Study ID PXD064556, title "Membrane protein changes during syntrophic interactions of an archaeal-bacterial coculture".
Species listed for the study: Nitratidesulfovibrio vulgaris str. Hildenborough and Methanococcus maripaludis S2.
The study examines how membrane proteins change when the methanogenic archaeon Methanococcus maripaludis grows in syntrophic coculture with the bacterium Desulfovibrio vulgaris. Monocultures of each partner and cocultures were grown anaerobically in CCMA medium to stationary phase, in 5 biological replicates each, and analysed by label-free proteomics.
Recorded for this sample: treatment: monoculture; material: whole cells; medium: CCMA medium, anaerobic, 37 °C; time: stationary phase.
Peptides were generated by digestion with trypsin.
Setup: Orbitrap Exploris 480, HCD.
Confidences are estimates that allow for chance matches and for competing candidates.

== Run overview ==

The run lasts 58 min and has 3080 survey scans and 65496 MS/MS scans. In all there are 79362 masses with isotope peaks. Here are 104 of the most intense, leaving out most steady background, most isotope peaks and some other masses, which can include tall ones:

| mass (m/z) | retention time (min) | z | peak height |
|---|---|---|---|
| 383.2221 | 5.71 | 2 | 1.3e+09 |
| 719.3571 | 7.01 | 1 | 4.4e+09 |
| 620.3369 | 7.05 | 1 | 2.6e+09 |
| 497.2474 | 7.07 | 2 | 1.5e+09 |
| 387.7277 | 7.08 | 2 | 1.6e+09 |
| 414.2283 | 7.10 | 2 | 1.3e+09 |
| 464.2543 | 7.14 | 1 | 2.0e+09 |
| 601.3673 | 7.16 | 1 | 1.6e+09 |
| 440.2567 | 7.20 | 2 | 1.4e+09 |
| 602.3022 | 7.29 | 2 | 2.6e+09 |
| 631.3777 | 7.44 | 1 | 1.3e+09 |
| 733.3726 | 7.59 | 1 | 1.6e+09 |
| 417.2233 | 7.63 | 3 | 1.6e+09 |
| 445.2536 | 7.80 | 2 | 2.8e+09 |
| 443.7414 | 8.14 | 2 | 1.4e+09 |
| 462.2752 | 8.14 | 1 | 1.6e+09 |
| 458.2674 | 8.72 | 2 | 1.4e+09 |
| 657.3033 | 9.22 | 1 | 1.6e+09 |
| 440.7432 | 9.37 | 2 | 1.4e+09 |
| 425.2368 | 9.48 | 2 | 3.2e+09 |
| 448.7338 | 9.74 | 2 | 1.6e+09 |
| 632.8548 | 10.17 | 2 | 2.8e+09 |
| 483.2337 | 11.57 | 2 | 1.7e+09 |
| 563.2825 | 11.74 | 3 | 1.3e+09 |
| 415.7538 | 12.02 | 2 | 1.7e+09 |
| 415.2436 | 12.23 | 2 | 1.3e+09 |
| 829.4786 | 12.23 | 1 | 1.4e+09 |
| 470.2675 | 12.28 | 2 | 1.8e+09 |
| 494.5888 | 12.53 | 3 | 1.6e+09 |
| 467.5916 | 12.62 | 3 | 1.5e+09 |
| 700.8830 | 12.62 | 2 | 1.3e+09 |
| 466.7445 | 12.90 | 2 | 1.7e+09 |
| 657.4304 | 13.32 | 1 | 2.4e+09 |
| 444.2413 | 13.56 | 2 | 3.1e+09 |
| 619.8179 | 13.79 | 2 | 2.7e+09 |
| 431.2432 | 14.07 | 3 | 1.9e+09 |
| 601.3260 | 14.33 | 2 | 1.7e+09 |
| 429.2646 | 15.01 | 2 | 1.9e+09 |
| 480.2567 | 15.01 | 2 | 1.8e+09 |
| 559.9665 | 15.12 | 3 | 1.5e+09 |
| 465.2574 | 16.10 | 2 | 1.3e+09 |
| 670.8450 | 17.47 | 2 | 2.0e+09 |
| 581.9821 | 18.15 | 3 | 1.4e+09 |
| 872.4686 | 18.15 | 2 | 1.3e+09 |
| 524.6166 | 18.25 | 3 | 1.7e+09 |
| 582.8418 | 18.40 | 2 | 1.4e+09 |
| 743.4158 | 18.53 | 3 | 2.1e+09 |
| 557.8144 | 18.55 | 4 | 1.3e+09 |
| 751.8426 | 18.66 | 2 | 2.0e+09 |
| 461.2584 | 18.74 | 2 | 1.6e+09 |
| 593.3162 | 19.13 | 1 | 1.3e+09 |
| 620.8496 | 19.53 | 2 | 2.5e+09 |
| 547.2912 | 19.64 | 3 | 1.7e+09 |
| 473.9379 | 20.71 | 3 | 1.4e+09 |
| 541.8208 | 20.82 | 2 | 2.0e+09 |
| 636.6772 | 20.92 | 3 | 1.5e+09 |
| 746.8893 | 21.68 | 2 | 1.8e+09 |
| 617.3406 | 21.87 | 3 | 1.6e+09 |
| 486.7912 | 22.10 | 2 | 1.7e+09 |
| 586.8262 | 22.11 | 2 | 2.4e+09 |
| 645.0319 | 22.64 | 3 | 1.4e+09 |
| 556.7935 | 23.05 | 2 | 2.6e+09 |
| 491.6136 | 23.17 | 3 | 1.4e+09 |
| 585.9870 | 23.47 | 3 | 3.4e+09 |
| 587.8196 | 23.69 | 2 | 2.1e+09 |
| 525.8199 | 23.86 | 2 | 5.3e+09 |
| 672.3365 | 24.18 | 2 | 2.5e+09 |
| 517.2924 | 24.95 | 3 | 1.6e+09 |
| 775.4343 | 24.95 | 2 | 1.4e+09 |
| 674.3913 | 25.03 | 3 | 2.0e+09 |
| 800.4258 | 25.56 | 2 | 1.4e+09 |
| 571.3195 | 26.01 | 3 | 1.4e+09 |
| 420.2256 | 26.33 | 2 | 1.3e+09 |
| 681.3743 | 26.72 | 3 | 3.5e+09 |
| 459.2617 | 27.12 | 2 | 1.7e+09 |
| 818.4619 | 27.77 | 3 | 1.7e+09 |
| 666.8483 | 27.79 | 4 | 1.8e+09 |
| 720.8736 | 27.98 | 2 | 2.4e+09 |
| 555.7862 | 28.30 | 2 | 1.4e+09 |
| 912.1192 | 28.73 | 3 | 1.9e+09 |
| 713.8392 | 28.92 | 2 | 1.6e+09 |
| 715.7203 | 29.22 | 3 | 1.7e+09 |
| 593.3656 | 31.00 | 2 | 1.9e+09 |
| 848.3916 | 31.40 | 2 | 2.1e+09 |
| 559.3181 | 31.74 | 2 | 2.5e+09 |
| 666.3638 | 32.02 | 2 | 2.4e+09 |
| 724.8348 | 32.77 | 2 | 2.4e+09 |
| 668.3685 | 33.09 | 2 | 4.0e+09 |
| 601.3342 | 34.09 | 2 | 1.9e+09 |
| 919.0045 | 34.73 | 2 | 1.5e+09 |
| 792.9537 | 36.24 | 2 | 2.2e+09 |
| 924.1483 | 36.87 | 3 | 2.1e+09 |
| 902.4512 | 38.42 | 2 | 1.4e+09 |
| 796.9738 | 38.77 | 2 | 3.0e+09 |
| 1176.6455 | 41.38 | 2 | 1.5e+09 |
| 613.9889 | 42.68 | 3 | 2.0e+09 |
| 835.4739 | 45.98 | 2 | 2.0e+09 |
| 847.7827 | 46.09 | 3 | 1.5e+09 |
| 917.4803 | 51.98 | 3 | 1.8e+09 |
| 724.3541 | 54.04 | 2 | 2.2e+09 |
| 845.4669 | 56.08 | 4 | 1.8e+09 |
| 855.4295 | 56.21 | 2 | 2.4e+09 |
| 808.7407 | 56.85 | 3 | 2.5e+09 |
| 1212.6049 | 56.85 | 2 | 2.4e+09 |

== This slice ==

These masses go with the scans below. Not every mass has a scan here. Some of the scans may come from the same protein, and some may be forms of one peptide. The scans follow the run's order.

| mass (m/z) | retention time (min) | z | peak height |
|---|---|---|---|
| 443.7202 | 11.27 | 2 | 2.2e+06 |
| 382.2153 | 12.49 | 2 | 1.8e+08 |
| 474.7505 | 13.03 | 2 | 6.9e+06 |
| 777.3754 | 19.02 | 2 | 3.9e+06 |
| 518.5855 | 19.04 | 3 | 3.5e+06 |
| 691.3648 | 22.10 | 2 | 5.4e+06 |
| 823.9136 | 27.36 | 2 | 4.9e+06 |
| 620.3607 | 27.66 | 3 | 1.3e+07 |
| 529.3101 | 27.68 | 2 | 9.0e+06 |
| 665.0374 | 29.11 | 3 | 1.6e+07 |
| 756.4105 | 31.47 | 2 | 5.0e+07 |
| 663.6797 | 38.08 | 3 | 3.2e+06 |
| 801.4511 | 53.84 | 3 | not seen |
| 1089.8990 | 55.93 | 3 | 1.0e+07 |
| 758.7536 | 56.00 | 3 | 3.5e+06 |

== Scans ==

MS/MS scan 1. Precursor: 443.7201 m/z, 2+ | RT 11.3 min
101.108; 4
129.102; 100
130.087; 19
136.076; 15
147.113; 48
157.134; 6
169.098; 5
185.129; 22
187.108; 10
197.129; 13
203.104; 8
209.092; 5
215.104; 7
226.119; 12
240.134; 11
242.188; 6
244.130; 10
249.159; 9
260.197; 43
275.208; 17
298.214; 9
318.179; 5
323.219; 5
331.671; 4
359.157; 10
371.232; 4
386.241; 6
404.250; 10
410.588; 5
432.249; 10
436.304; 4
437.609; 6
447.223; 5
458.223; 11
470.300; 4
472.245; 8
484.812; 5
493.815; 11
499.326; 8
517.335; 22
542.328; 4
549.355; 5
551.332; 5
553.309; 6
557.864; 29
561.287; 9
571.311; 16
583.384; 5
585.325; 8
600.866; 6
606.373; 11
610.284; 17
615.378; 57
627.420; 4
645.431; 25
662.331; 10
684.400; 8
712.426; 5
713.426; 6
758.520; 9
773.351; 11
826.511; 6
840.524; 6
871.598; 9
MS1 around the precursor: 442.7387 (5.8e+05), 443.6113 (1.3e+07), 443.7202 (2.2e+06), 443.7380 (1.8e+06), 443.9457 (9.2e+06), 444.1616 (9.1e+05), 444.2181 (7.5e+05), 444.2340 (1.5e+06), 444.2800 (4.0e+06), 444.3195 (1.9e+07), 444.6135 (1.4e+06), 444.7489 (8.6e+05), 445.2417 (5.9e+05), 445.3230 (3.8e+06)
Match: IYYENGK
Reliability: near certain
Runners-up: none
Source protein: NAD binding site:FAD-dependent pyridine nucleotide-disulphide oxidoreductase (MMP1332, Q6LXL8)
Annotation:
101.108 → Imm-K
129.102 → y1-H2O
130.087 → y1-NH3
136.076 → Imm-Y
147.113 → y1
187.108 → y2-NH3
249.159 → a2
318.179 → y3
447.223 → y4
610.284 → y5
773.351 → y6
Probable co-eluting peptide: VDKDLIKIEKK [z=3] - b2 215.104, y2 275.208, y3 404.250, y4 517.335, b5 571.311, y5 645.431, b6 684.400, y6 758.520, y7 871.598

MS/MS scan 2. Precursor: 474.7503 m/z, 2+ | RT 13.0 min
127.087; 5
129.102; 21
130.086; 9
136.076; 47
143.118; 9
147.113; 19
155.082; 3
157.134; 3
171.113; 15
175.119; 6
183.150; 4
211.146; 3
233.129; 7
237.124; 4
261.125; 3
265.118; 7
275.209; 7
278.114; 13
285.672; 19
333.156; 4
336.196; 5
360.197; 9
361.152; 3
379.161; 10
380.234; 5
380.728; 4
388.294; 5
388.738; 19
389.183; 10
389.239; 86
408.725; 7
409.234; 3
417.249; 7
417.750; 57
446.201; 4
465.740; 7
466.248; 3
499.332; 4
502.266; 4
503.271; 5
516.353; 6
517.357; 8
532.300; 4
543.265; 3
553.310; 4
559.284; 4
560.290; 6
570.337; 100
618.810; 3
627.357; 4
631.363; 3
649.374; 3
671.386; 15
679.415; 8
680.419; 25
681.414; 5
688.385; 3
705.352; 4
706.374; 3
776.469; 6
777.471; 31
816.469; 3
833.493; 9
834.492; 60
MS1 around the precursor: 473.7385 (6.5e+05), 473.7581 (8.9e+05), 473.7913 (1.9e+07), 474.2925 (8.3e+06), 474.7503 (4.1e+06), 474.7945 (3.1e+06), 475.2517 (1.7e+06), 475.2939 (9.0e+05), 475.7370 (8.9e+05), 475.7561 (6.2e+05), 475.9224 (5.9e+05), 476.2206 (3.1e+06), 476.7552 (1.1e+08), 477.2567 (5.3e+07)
Match: GGYTPIANR
Reliability: toss-up
Runners-up: none
Source protein: NAD binding site:FAD-dependent pyridine nucleotide-disulphide oxidoreductase (MMP1332, Q6LXL8), if the peptide is right
Annotation:
136.076 → Imm-Y
175.119 → y1
278.114 → b3
285.672 → y5 2+
336.196 → y6 2+
360.197 → y3
361.152 → b4-H2O
379.161 → b4
408.725 → y7-H2O 2+
465.740 → p-H2O 2+
553.310 → y5-NH3
570.337 → y5
671.386 → y6

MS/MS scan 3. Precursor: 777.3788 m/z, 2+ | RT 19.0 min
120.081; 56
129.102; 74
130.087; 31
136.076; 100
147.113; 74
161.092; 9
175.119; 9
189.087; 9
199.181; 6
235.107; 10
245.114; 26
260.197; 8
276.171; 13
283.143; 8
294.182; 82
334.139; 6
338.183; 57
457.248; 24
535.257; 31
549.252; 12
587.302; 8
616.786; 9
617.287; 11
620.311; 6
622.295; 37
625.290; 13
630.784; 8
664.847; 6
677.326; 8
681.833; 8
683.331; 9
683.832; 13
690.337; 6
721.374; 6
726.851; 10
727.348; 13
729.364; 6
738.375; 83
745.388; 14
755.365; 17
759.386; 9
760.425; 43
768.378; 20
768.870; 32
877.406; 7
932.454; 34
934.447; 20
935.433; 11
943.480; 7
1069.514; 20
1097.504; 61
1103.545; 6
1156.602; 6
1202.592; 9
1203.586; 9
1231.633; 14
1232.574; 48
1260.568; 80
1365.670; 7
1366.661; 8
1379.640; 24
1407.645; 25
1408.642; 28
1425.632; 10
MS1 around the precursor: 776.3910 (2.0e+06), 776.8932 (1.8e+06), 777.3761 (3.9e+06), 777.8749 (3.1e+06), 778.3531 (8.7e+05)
Match: TSYNRPGTGYYFK
Reliability: near certain
Runners-up: none
Source protein: NAD binding site:FAD-dependent pyridine nucleotide-disulphide oxidoreductase (MMP1332, Q6LXL8)
Annotation:
120.081 → Imm-F
129.102 → y1-H2O
130.087 → y1-NH3
136.076 → Imm-Y
147.113 → y1
161.092 → a2
189.087 → b2
276.171 → y2-H2O
294.182 → y2
334.139 → b3-H2O
457.248 → y3
549.252 → b10 2+
620.311 → y4
622.295 → b5
630.784 → b11 2+
677.326 → y5
683.331 → y11 2+
683.832 → y11 2+ isotope
726.851 → y12 2+
727.348 → y12 2+ isotope
768.378 → p-H2O 2+
768.870 → p-NH3 2+
877.406 → b8
932.454 → y8
934.447 → b9
1069.514 → a10
1097.504 → b10
1202.592 → y10
1203.586 → y10 isotope
1232.574 → a11
1260.568 → b11
1365.670 → y11
1379.640 → a12
1407.645 → b12
1408.642 → b12 isotope

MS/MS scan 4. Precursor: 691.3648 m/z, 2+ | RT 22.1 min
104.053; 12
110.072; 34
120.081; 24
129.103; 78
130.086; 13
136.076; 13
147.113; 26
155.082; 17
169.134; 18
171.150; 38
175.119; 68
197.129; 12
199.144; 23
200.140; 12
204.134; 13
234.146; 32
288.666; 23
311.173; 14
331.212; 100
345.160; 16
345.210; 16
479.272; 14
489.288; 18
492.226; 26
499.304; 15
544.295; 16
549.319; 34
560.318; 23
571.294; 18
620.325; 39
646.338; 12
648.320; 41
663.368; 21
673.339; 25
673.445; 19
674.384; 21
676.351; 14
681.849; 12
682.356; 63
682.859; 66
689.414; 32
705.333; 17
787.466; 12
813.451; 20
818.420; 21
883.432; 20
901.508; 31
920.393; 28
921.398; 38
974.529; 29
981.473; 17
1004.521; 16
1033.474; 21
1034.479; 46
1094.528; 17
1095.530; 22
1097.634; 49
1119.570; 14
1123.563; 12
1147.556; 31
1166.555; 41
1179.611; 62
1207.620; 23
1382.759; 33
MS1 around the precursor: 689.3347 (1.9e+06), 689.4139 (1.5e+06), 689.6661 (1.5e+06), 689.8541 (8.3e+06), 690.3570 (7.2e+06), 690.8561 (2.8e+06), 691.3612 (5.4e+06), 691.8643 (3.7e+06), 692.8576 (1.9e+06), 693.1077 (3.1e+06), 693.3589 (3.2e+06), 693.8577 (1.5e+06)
Match: KMDYGVEVATIR
Reliability: long shot
Runners-up: none
Source protein: NAD binding site:FAD-dependent pyridine nucleotide-disulphide oxidoreductase (MMP1332, Q6LXL8), if the peptide is right
Annotation:
104.053 → Imm-M
136.076 → Imm-Y
175.119 → y1
682.356 → p-H2O 2+
682.859 → p-NH3 2+
787.466 → y7
1094.528 → b10
1095.530 → b10 isotope
1179.611 → a11
1207.620 → b11

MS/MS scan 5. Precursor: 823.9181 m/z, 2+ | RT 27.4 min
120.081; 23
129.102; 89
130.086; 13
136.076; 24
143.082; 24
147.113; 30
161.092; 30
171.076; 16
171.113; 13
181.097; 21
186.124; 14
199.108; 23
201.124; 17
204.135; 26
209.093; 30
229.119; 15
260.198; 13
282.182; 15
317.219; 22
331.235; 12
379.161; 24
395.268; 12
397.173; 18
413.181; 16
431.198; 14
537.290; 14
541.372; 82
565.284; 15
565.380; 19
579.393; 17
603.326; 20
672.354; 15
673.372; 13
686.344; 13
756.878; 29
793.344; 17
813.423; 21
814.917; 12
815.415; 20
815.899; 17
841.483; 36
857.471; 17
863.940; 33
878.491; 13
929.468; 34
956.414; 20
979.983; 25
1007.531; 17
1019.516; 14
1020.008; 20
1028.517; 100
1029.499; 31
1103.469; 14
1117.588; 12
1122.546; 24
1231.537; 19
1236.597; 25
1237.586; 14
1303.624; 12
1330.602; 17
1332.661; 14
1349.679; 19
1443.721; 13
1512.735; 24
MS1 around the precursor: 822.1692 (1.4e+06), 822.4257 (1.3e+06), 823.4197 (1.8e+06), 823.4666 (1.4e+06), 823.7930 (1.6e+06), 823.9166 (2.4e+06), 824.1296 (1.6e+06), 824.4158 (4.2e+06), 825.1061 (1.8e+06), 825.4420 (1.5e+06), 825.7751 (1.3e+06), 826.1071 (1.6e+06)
Match: RYETNEYFQVLGK
Reliability: very likely
Runners-up: none
Source protein: NAD binding site:FAD-dependent pyridine nucleotide-disulphide oxidoreductase (MMP1332, Q6LXL8)
Annotation:
120.081 → Imm-F
129.102 → y1-H2O
130.086 → y1-NH3
136.076 → Imm-Y
147.113 → y1
186.124 → y2-H2O
204.135 → y2
317.219 → y3
397.173 → b6 2+
431.198 → b3-H2O
793.344 → b6
814.917 → p-H2O 2+
815.415 → p-NH3 2+
956.414 → b7
1103.469 → b8
1231.537 → b9
1330.602 → b10

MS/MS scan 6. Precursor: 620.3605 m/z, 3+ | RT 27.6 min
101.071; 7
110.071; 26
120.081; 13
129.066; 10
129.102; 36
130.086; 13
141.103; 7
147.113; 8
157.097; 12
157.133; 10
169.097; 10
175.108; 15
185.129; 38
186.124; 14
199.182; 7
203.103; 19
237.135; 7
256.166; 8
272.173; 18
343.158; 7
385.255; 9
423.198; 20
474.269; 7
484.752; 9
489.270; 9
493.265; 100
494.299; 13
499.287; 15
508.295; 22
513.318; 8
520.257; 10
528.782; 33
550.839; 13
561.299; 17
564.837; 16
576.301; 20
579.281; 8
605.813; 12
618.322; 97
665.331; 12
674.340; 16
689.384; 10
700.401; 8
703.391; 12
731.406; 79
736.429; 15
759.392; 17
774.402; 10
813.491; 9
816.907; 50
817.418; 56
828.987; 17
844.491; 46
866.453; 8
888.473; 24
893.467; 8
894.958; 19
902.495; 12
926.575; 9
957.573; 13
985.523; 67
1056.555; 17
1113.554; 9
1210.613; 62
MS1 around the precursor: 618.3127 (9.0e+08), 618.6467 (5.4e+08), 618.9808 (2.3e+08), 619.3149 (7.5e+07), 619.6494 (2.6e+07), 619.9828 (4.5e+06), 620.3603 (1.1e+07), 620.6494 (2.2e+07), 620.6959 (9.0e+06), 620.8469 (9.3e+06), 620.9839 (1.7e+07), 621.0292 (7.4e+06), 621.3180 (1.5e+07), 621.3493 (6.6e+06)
Match: FGVRLTDIISP(+15.99)IERVK
Reliability: long shot
Runners-up: none
Source protein: Flagellar motor switch protein FliN (fliN, Q72G17, Nitratidesulfovibrio vulgaris), if the peptide is right
Annotation:
120.081 → Imm-F
129.102 → y1-H2O
130.086 → y1-NH3
147.113 → y1
385.255 → y3-NH3
499.287 → b9-H2O 2+
508.295 → b9 2+
513.318 → y4-H2O
700.401 → y12 2+
844.491 → y7
902.495 → b8
957.573 → y8

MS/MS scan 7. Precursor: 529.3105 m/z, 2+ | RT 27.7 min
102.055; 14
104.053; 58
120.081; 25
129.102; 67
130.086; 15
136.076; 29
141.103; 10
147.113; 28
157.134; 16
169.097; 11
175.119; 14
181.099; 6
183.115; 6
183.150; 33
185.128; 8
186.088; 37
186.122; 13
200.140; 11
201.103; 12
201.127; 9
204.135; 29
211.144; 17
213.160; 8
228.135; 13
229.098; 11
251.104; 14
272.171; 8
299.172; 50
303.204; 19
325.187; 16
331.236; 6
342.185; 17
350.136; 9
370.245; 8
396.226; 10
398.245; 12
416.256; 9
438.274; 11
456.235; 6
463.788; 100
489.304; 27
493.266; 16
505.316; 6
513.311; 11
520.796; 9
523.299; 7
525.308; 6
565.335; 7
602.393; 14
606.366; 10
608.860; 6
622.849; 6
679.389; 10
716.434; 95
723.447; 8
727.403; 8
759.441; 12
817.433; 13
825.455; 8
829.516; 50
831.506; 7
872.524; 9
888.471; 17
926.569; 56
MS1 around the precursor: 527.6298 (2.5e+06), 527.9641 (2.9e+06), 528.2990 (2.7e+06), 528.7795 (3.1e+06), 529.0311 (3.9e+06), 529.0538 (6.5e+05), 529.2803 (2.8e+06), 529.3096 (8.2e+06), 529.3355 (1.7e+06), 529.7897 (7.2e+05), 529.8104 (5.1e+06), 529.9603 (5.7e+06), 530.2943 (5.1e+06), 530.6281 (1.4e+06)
Match: MPINISVVGK
Reliability: near certain
Runners-up: none
Source protein: NAD binding site:FAD-dependent pyridine nucleotide-disulphide oxidoreductase (MMP1332, Q6LXL8)
Annotation:
104.053 → Imm-M
129.102 → y1-H2O
130.086 → y1-NH3
147.113 → y1
183.150 → internal PI-CO
200.140 → internal IN-CO
201.103 → a2
204.135 → y2
211.144 → internal PI
228.135 → internal IN
229.098 → b2
303.204 → y3
325.187 → internal PIN
342.185 → b3
438.274 → internal PINI
463.788 → y9 2+
489.304 → y5
520.796 → p-NH3 2+
525.308 → internal PINIS
602.393 → y6
716.434 → y7
829.516 → y8
926.569 → y9

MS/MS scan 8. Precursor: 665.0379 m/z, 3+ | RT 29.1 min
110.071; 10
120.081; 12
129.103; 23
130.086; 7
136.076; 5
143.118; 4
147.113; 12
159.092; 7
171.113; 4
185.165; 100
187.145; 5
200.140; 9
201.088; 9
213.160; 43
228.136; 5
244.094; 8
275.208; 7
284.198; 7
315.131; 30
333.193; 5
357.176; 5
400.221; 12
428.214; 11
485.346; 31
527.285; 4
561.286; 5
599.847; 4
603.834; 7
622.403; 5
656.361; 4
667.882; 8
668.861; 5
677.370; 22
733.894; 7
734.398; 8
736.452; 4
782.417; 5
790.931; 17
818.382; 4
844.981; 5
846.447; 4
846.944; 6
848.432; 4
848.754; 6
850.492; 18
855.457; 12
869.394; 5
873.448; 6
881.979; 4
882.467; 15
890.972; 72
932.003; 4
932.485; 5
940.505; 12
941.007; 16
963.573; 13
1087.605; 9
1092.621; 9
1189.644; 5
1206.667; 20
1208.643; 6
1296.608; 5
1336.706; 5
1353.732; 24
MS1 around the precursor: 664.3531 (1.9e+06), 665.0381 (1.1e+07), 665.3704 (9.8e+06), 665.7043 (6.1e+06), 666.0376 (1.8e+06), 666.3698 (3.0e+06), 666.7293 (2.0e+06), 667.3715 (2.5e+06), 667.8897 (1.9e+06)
Match: IVAENIFNEINNHPLKK
Reliability: near certain
Runners-up: none
Source protein: NAD binding site:FAD-dependent pyridine nucleotide-disulphide oxidoreductase (MMP1332, Q6LXL8)
Annotation:
110.071 → Imm-H
120.081 → Imm-F
129.103 → y1-H2O
130.086 → y1-NH3
143.118 → internal VA-CO
147.113 → y1
171.113 → internal VA
185.165 → a2
200.140 → internal NI-CO
201.088 → internal AE
213.160 → b2
228.136 → internal NI
244.094 → internal EN
275.208 → y2
284.198 → b3
315.131 → internal AEN
357.176 → internal ENI
428.214 → internal AENI
485.346 → y4
527.285 → b5
603.834 → y10 2+
622.403 → y5
668.861 → y11-NH3 2+
677.370 → y11 2+
736.452 → y6
782.417 → y13-NH3 2+
790.931 → y13 2+
846.447 → y14-H2O 2+
846.944 → y14-NH3 2+
850.492 → y7
855.457 → y14 2+
882.467 → y15-NH3 2+
890.972 → y15 2+
932.003 → y16-NH3 2+
940.505 → y16 2+
941.007 → y16 2+ isotope
963.573 → y8
1092.621 → y9
1189.644 → y10-NH3
1206.667 → y10
1336.706 → y11-NH3
1353.732 → y11

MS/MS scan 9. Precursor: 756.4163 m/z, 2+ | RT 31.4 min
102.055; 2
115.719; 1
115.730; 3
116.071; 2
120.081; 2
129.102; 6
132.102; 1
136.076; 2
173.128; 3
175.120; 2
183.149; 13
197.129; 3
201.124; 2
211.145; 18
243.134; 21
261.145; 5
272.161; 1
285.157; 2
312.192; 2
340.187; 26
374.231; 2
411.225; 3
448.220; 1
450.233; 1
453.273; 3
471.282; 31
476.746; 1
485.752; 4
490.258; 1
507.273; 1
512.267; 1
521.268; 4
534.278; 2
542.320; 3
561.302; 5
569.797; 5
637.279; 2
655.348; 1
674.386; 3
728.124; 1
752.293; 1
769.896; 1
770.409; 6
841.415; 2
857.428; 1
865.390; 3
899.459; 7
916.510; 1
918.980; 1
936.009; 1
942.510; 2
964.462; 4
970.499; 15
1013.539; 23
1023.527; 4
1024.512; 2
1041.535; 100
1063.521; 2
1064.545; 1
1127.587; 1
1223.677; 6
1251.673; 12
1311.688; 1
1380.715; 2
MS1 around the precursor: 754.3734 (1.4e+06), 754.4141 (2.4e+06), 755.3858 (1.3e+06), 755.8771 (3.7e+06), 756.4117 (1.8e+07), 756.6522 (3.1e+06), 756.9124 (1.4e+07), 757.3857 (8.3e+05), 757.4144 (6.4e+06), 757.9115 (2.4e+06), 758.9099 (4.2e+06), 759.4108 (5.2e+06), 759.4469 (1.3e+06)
Match: no peptide assigned

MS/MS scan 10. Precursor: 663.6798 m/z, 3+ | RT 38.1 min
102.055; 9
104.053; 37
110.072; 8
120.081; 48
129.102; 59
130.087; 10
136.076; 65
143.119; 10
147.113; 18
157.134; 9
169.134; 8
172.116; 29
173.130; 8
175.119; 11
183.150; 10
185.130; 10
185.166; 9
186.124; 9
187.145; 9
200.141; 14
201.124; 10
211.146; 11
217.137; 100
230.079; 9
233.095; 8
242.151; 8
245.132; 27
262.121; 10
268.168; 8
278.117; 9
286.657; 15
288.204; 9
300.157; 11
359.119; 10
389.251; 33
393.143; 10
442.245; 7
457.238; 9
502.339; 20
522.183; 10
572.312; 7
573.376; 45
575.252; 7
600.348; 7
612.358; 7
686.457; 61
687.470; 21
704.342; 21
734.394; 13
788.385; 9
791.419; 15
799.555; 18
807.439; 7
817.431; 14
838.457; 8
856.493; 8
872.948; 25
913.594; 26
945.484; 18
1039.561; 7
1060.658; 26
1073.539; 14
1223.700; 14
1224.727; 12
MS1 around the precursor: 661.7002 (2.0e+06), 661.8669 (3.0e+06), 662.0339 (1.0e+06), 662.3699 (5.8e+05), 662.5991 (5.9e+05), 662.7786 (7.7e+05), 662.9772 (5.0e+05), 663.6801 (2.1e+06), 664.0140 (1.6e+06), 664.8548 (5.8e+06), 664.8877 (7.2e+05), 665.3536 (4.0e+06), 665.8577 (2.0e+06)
Match: MLYNDEYFNILAIGGKK
Reliability: near certain
Runners-up: none
Source protein: NAD binding site:FAD-dependent pyridine nucleotide-disulphide oxidoreductase (MMP1332, Q6LXL8)
Annotation:
102.055 → Imm-E
104.053 → Imm-M
120.081 → Imm-F
129.102 → y1-H2O
130.087 → y1-NH3
136.076 → Imm-Y
147.113 → y1
157.134 → internal LA-CO
185.130 → internal LA
186.124 → internal GK
217.137 → a2
230.079 → internal ND
242.151 → internal AIG
245.132 → b2
262.121 → internal FN
359.119 → internal NDE
389.251 → y4
393.143 → internal YND
502.339 → y5
522.183 → internal YNDE
573.376 → y6
612.358 → y11 2+
686.457 → y7
734.394 → y13 2+
791.419 → y14 2+
799.555 → y8
872.948 → y15 2+
913.594 → y9
1060.658 → y10
1223.700 → y11

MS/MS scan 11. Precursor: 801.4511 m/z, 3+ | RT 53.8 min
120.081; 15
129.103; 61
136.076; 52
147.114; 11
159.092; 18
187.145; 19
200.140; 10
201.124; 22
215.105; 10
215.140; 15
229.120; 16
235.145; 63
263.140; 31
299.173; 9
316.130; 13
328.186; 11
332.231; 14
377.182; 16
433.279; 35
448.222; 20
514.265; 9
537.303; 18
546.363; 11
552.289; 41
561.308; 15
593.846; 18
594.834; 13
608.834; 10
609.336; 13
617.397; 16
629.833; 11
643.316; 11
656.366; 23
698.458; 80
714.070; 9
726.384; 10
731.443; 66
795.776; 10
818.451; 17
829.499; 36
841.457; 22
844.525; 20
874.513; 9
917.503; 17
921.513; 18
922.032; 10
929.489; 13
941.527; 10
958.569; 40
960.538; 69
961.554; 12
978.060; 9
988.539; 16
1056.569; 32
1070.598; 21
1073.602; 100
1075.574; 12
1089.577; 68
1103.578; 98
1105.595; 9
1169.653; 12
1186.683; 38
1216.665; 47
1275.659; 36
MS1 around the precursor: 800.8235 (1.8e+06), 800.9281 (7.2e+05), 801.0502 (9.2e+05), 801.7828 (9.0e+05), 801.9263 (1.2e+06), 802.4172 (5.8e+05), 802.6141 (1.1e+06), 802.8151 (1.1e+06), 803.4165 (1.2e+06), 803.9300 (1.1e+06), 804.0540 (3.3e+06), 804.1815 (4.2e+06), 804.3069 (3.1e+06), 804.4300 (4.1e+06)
Match: YVNALKEVADIIDNLNAITGKK
Reliability: near certain
Runners-up: none
Source protein: NAD binding site:FAD-dependent pyridine nucleotide-disulphide oxidoreductase (MMP1332, Q6LXL8)
Annotation:
129.103 → y1-H2O
136.076 → Imm-Y
147.114 → y1
187.145 → internal IT-CO
201.124 → internal EV-CO
215.140 → internal IT
229.120 → internal EV
235.145 → a2
263.140 → b2
299.173 → internal NAL
332.231 → y3
377.182 → b3
433.279 → y4
448.222 → b4
537.303 → y10 2+
546.363 → y5
552.289 → b10 2+
561.308 → b5
593.846 → y11 2+
608.834 → b11 2+
609.336 → b11 2+ isotope
617.397 → y6
656.366 → b12-H2O 2+
714.070 → y20 3+
731.443 → y7
795.776 → p-NH3 3+
818.451 → b7
844.525 → y8
917.503 → b8
921.513 → y17 2+
958.569 → y9
978.060 → y18 2+
988.539 → b9
1056.569 → y10-NH3
1070.598 → y20 2+
1073.602 → y10
1103.578 → b10
1169.653 → y11-NH3
1186.683 → y11
1216.665 → b11

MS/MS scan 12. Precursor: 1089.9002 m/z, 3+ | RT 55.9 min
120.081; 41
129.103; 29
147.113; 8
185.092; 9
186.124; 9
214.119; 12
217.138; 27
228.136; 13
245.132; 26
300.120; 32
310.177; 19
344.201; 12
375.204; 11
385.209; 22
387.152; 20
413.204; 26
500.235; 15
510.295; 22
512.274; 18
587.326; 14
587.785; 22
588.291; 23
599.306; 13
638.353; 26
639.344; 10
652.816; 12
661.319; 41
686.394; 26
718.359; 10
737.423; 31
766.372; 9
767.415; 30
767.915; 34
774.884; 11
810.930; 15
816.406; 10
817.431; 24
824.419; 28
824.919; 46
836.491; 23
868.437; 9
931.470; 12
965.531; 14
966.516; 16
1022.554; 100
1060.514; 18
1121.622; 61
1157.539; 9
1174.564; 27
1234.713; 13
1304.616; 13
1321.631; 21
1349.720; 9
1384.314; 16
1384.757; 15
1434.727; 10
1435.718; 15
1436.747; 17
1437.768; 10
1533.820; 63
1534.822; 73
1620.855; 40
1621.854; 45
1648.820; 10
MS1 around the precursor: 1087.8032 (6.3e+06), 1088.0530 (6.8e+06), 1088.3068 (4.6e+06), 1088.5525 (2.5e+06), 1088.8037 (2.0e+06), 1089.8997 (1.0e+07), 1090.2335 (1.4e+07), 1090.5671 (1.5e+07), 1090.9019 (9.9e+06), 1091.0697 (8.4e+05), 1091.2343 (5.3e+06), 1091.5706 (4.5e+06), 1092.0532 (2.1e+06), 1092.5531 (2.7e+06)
Match: MIVKDVMNENFLNVSPSDIVGEVVQSLYK
Reliability: near certain
Runners-up: none
Source protein: Conserved hypothetical archaeal protein (MMP1152, Q6LY41)
Annotation:
120.081 → Imm-F
129.103 → y1-H2O
147.113 → y1
185.092 → internal SP
186.124 → internal NV-CO
214.119 → internal NV
217.138 → a2
228.136 → b4-NH3 2+
245.132 → b2
300.120 → internal PSD
310.177 → y2
344.201 → b3
375.204 → internal NFL
385.209 → internal DIVG
387.152 → internal SPSD
413.204 → internal PSDI
510.295 → y4
512.274 → internal PSDIV
587.326 → b5
587.785 → b10 2+
588.291 → b10 2+ isotope
638.353 → y5
661.319 → b11 2+
686.394 → b6
737.423 → y6
766.372 → b13-NH3 2+
767.415 → y14 2+
767.915 → y14 2+ isotope
774.884 → b13 2+
810.930 → y15 2+
817.431 → b7
824.419 → b14 2+
824.919 → b14 2+ isotope
836.491 → y7
931.470 → b8
965.531 → y8
1022.554 → y9
1060.514 → b9
1121.622 → y10
1157.539 → b10-NH3
1174.564 → b10
1234.713 → y11
1304.616 → b11-NH3
1321.631 → b11
1434.727 → b12
1435.718 → b12 isotope
1533.820 → y14
1534.822 → y14 isotope
1620.855 → y15
1621.854 → y15 isotope

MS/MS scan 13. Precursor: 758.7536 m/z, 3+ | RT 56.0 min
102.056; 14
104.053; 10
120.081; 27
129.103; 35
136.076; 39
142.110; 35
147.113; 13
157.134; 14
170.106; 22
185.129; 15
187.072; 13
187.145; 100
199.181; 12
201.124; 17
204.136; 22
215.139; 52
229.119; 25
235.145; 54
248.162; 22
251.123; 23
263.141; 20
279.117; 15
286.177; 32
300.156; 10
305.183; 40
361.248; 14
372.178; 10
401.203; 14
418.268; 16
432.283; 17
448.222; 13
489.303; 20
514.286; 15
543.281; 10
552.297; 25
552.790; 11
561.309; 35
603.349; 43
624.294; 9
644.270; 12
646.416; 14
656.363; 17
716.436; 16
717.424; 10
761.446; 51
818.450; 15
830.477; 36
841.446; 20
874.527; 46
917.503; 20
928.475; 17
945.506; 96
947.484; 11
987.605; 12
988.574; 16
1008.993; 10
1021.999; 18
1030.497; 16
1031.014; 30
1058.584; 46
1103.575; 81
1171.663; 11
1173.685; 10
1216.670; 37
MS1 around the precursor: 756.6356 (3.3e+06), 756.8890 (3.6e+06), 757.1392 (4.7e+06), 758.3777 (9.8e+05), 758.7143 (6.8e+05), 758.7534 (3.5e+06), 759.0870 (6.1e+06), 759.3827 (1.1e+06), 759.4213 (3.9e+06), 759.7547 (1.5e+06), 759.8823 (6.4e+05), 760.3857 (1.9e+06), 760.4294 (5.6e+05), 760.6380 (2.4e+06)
Against scan 11, this peptide measures about 128.09 Da lighter. The peaks in common include scan 11's b4, b5, b7, b8, b10, b10 2+, b11 and y1. Shifted by that mass: scan 11's y3 to 204.136 (y2 here), y4 to 305.183 (y3 here), y5 to 418.268 (y4 here), y6 to 489.303 (y5 here), y7 to 603.349 (y6 here).
Match: YVNALKEVADIIDNLNAITGK
Reliability: near certain
Runners-up: none
Source protein: NAD binding site:FAD-dependent pyridine nucleotide-disulphide oxidoreductase (MMP1332, Q6LXL8)
Annotation:
102.056 → Imm-E
129.103 → y1-H2O
136.076 → Imm-Y
147.113 → y1
157.134 → internal AL-CO
185.129 → internal AL
187.072 → internal AD
187.145 → internal IT-CO
201.124 → y4-NH3 2+
204.136 → y2
215.139 → internal IT
229.119 → internal EV
235.145 → a2
263.141 → b2
286.177 → internal AIT
300.156 → internal EVA
305.183 → y3
418.268 → y4
448.222 → b4
489.303 → y5
543.281 → b10-H2O 2+
552.297 → b10 2+
561.309 → b5
603.349 → y6
656.363 → b12-H2O 2+
716.436 → y7
818.450 → b7
830.477 → y8
917.503 → b8
928.475 → y9-NH3
945.506 → y9
1058.584 → y10
1103.575 → b10
1171.663 → y11
1216.670 → b11

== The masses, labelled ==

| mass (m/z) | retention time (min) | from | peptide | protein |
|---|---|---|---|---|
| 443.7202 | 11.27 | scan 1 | IYYENGK | NAD binding site:FAD-dependent pyridine nucleotide-disulphide oxidoreductase (Q6LXL8) |
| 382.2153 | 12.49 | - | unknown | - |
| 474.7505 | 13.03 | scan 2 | GGYTPIANR (only a guess) | NAD binding site:FAD-dependent pyridine nucleotide-disulphide oxidoreductase (Q6LXL8), if the peptide is right |
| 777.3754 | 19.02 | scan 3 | TSYNRPGTGYYFK | NAD binding site:FAD-dependent pyridine nucleotide-disulphide oxidoreductase (Q6LXL8) |
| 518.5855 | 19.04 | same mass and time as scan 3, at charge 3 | TSYNRPGTGYYFK | NAD binding site:FAD-dependent pyridine nucleotide-disulphide oxidoreductase (Q6LXL8) |
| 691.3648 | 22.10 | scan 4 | KMDYGVEVATIR (only a guess) | NAD binding site:FAD-dependent pyridine nucleotide-disulphide oxidoreductase (Q6LXL8), if the peptide is right |
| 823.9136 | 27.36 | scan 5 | RYETNEYFQVLGK | NAD binding site:FAD-dependent pyridine nucleotide-disulphide oxidoreductase (Q6LXL8) |
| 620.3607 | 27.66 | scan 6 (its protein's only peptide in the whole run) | FGVRLTDIISP(+15.99)IERVK (only a guess) | fliN, if the peptide is right (rests on one peptide) |
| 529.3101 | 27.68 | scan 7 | MPINISVVGK | NAD binding site:FAD-dependent pyridine nucleotide-disulphide oxidoreductase (Q6LXL8) |
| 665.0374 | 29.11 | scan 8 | IVAENIFNEINNHPLKK | NAD binding site:FAD-dependent pyridine nucleotide-disulphide oxidoreductase (Q6LXL8) |
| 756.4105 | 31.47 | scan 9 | unknown | - |
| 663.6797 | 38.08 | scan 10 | MLYNDEYFNILAIGGKK | NAD binding site:FAD-dependent pyridine nucleotide-disulphide oxidoreductase (Q6LXL8) |
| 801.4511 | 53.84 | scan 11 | YVNALKEVADIIDNLNAITGKK | NAD binding site:FAD-dependent pyridine nucleotide-disulphide oxidoreductase (Q6LXL8) |
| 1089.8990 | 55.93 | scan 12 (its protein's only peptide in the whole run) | MIVKDVMNENFLNVSPSDIVGEVVQSLYK | Conserved hypothetical archaeal protein (Q6LY41) (rests on one peptide) |
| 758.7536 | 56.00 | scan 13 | YVNALKEVADIIDNLNAITGK | NAD binding site:FAD-dependent pyridine nucleotide-disulphide oxidoreductase (Q6LXL8) |

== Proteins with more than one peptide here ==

- Scans 1, 3, 5, 7, 8, 10, 11 and 13: 8 peptides of NAD binding site:FAD-dependent pyridine nucleotide-disulphide oxidoreductase (MMP1332, Q6LXL8). These scans cover residues 44-65, 215-244, 268-284, 296-305, 312-324 and 334-340 of its 384 residues. Scans 2 and 4 may belong here too.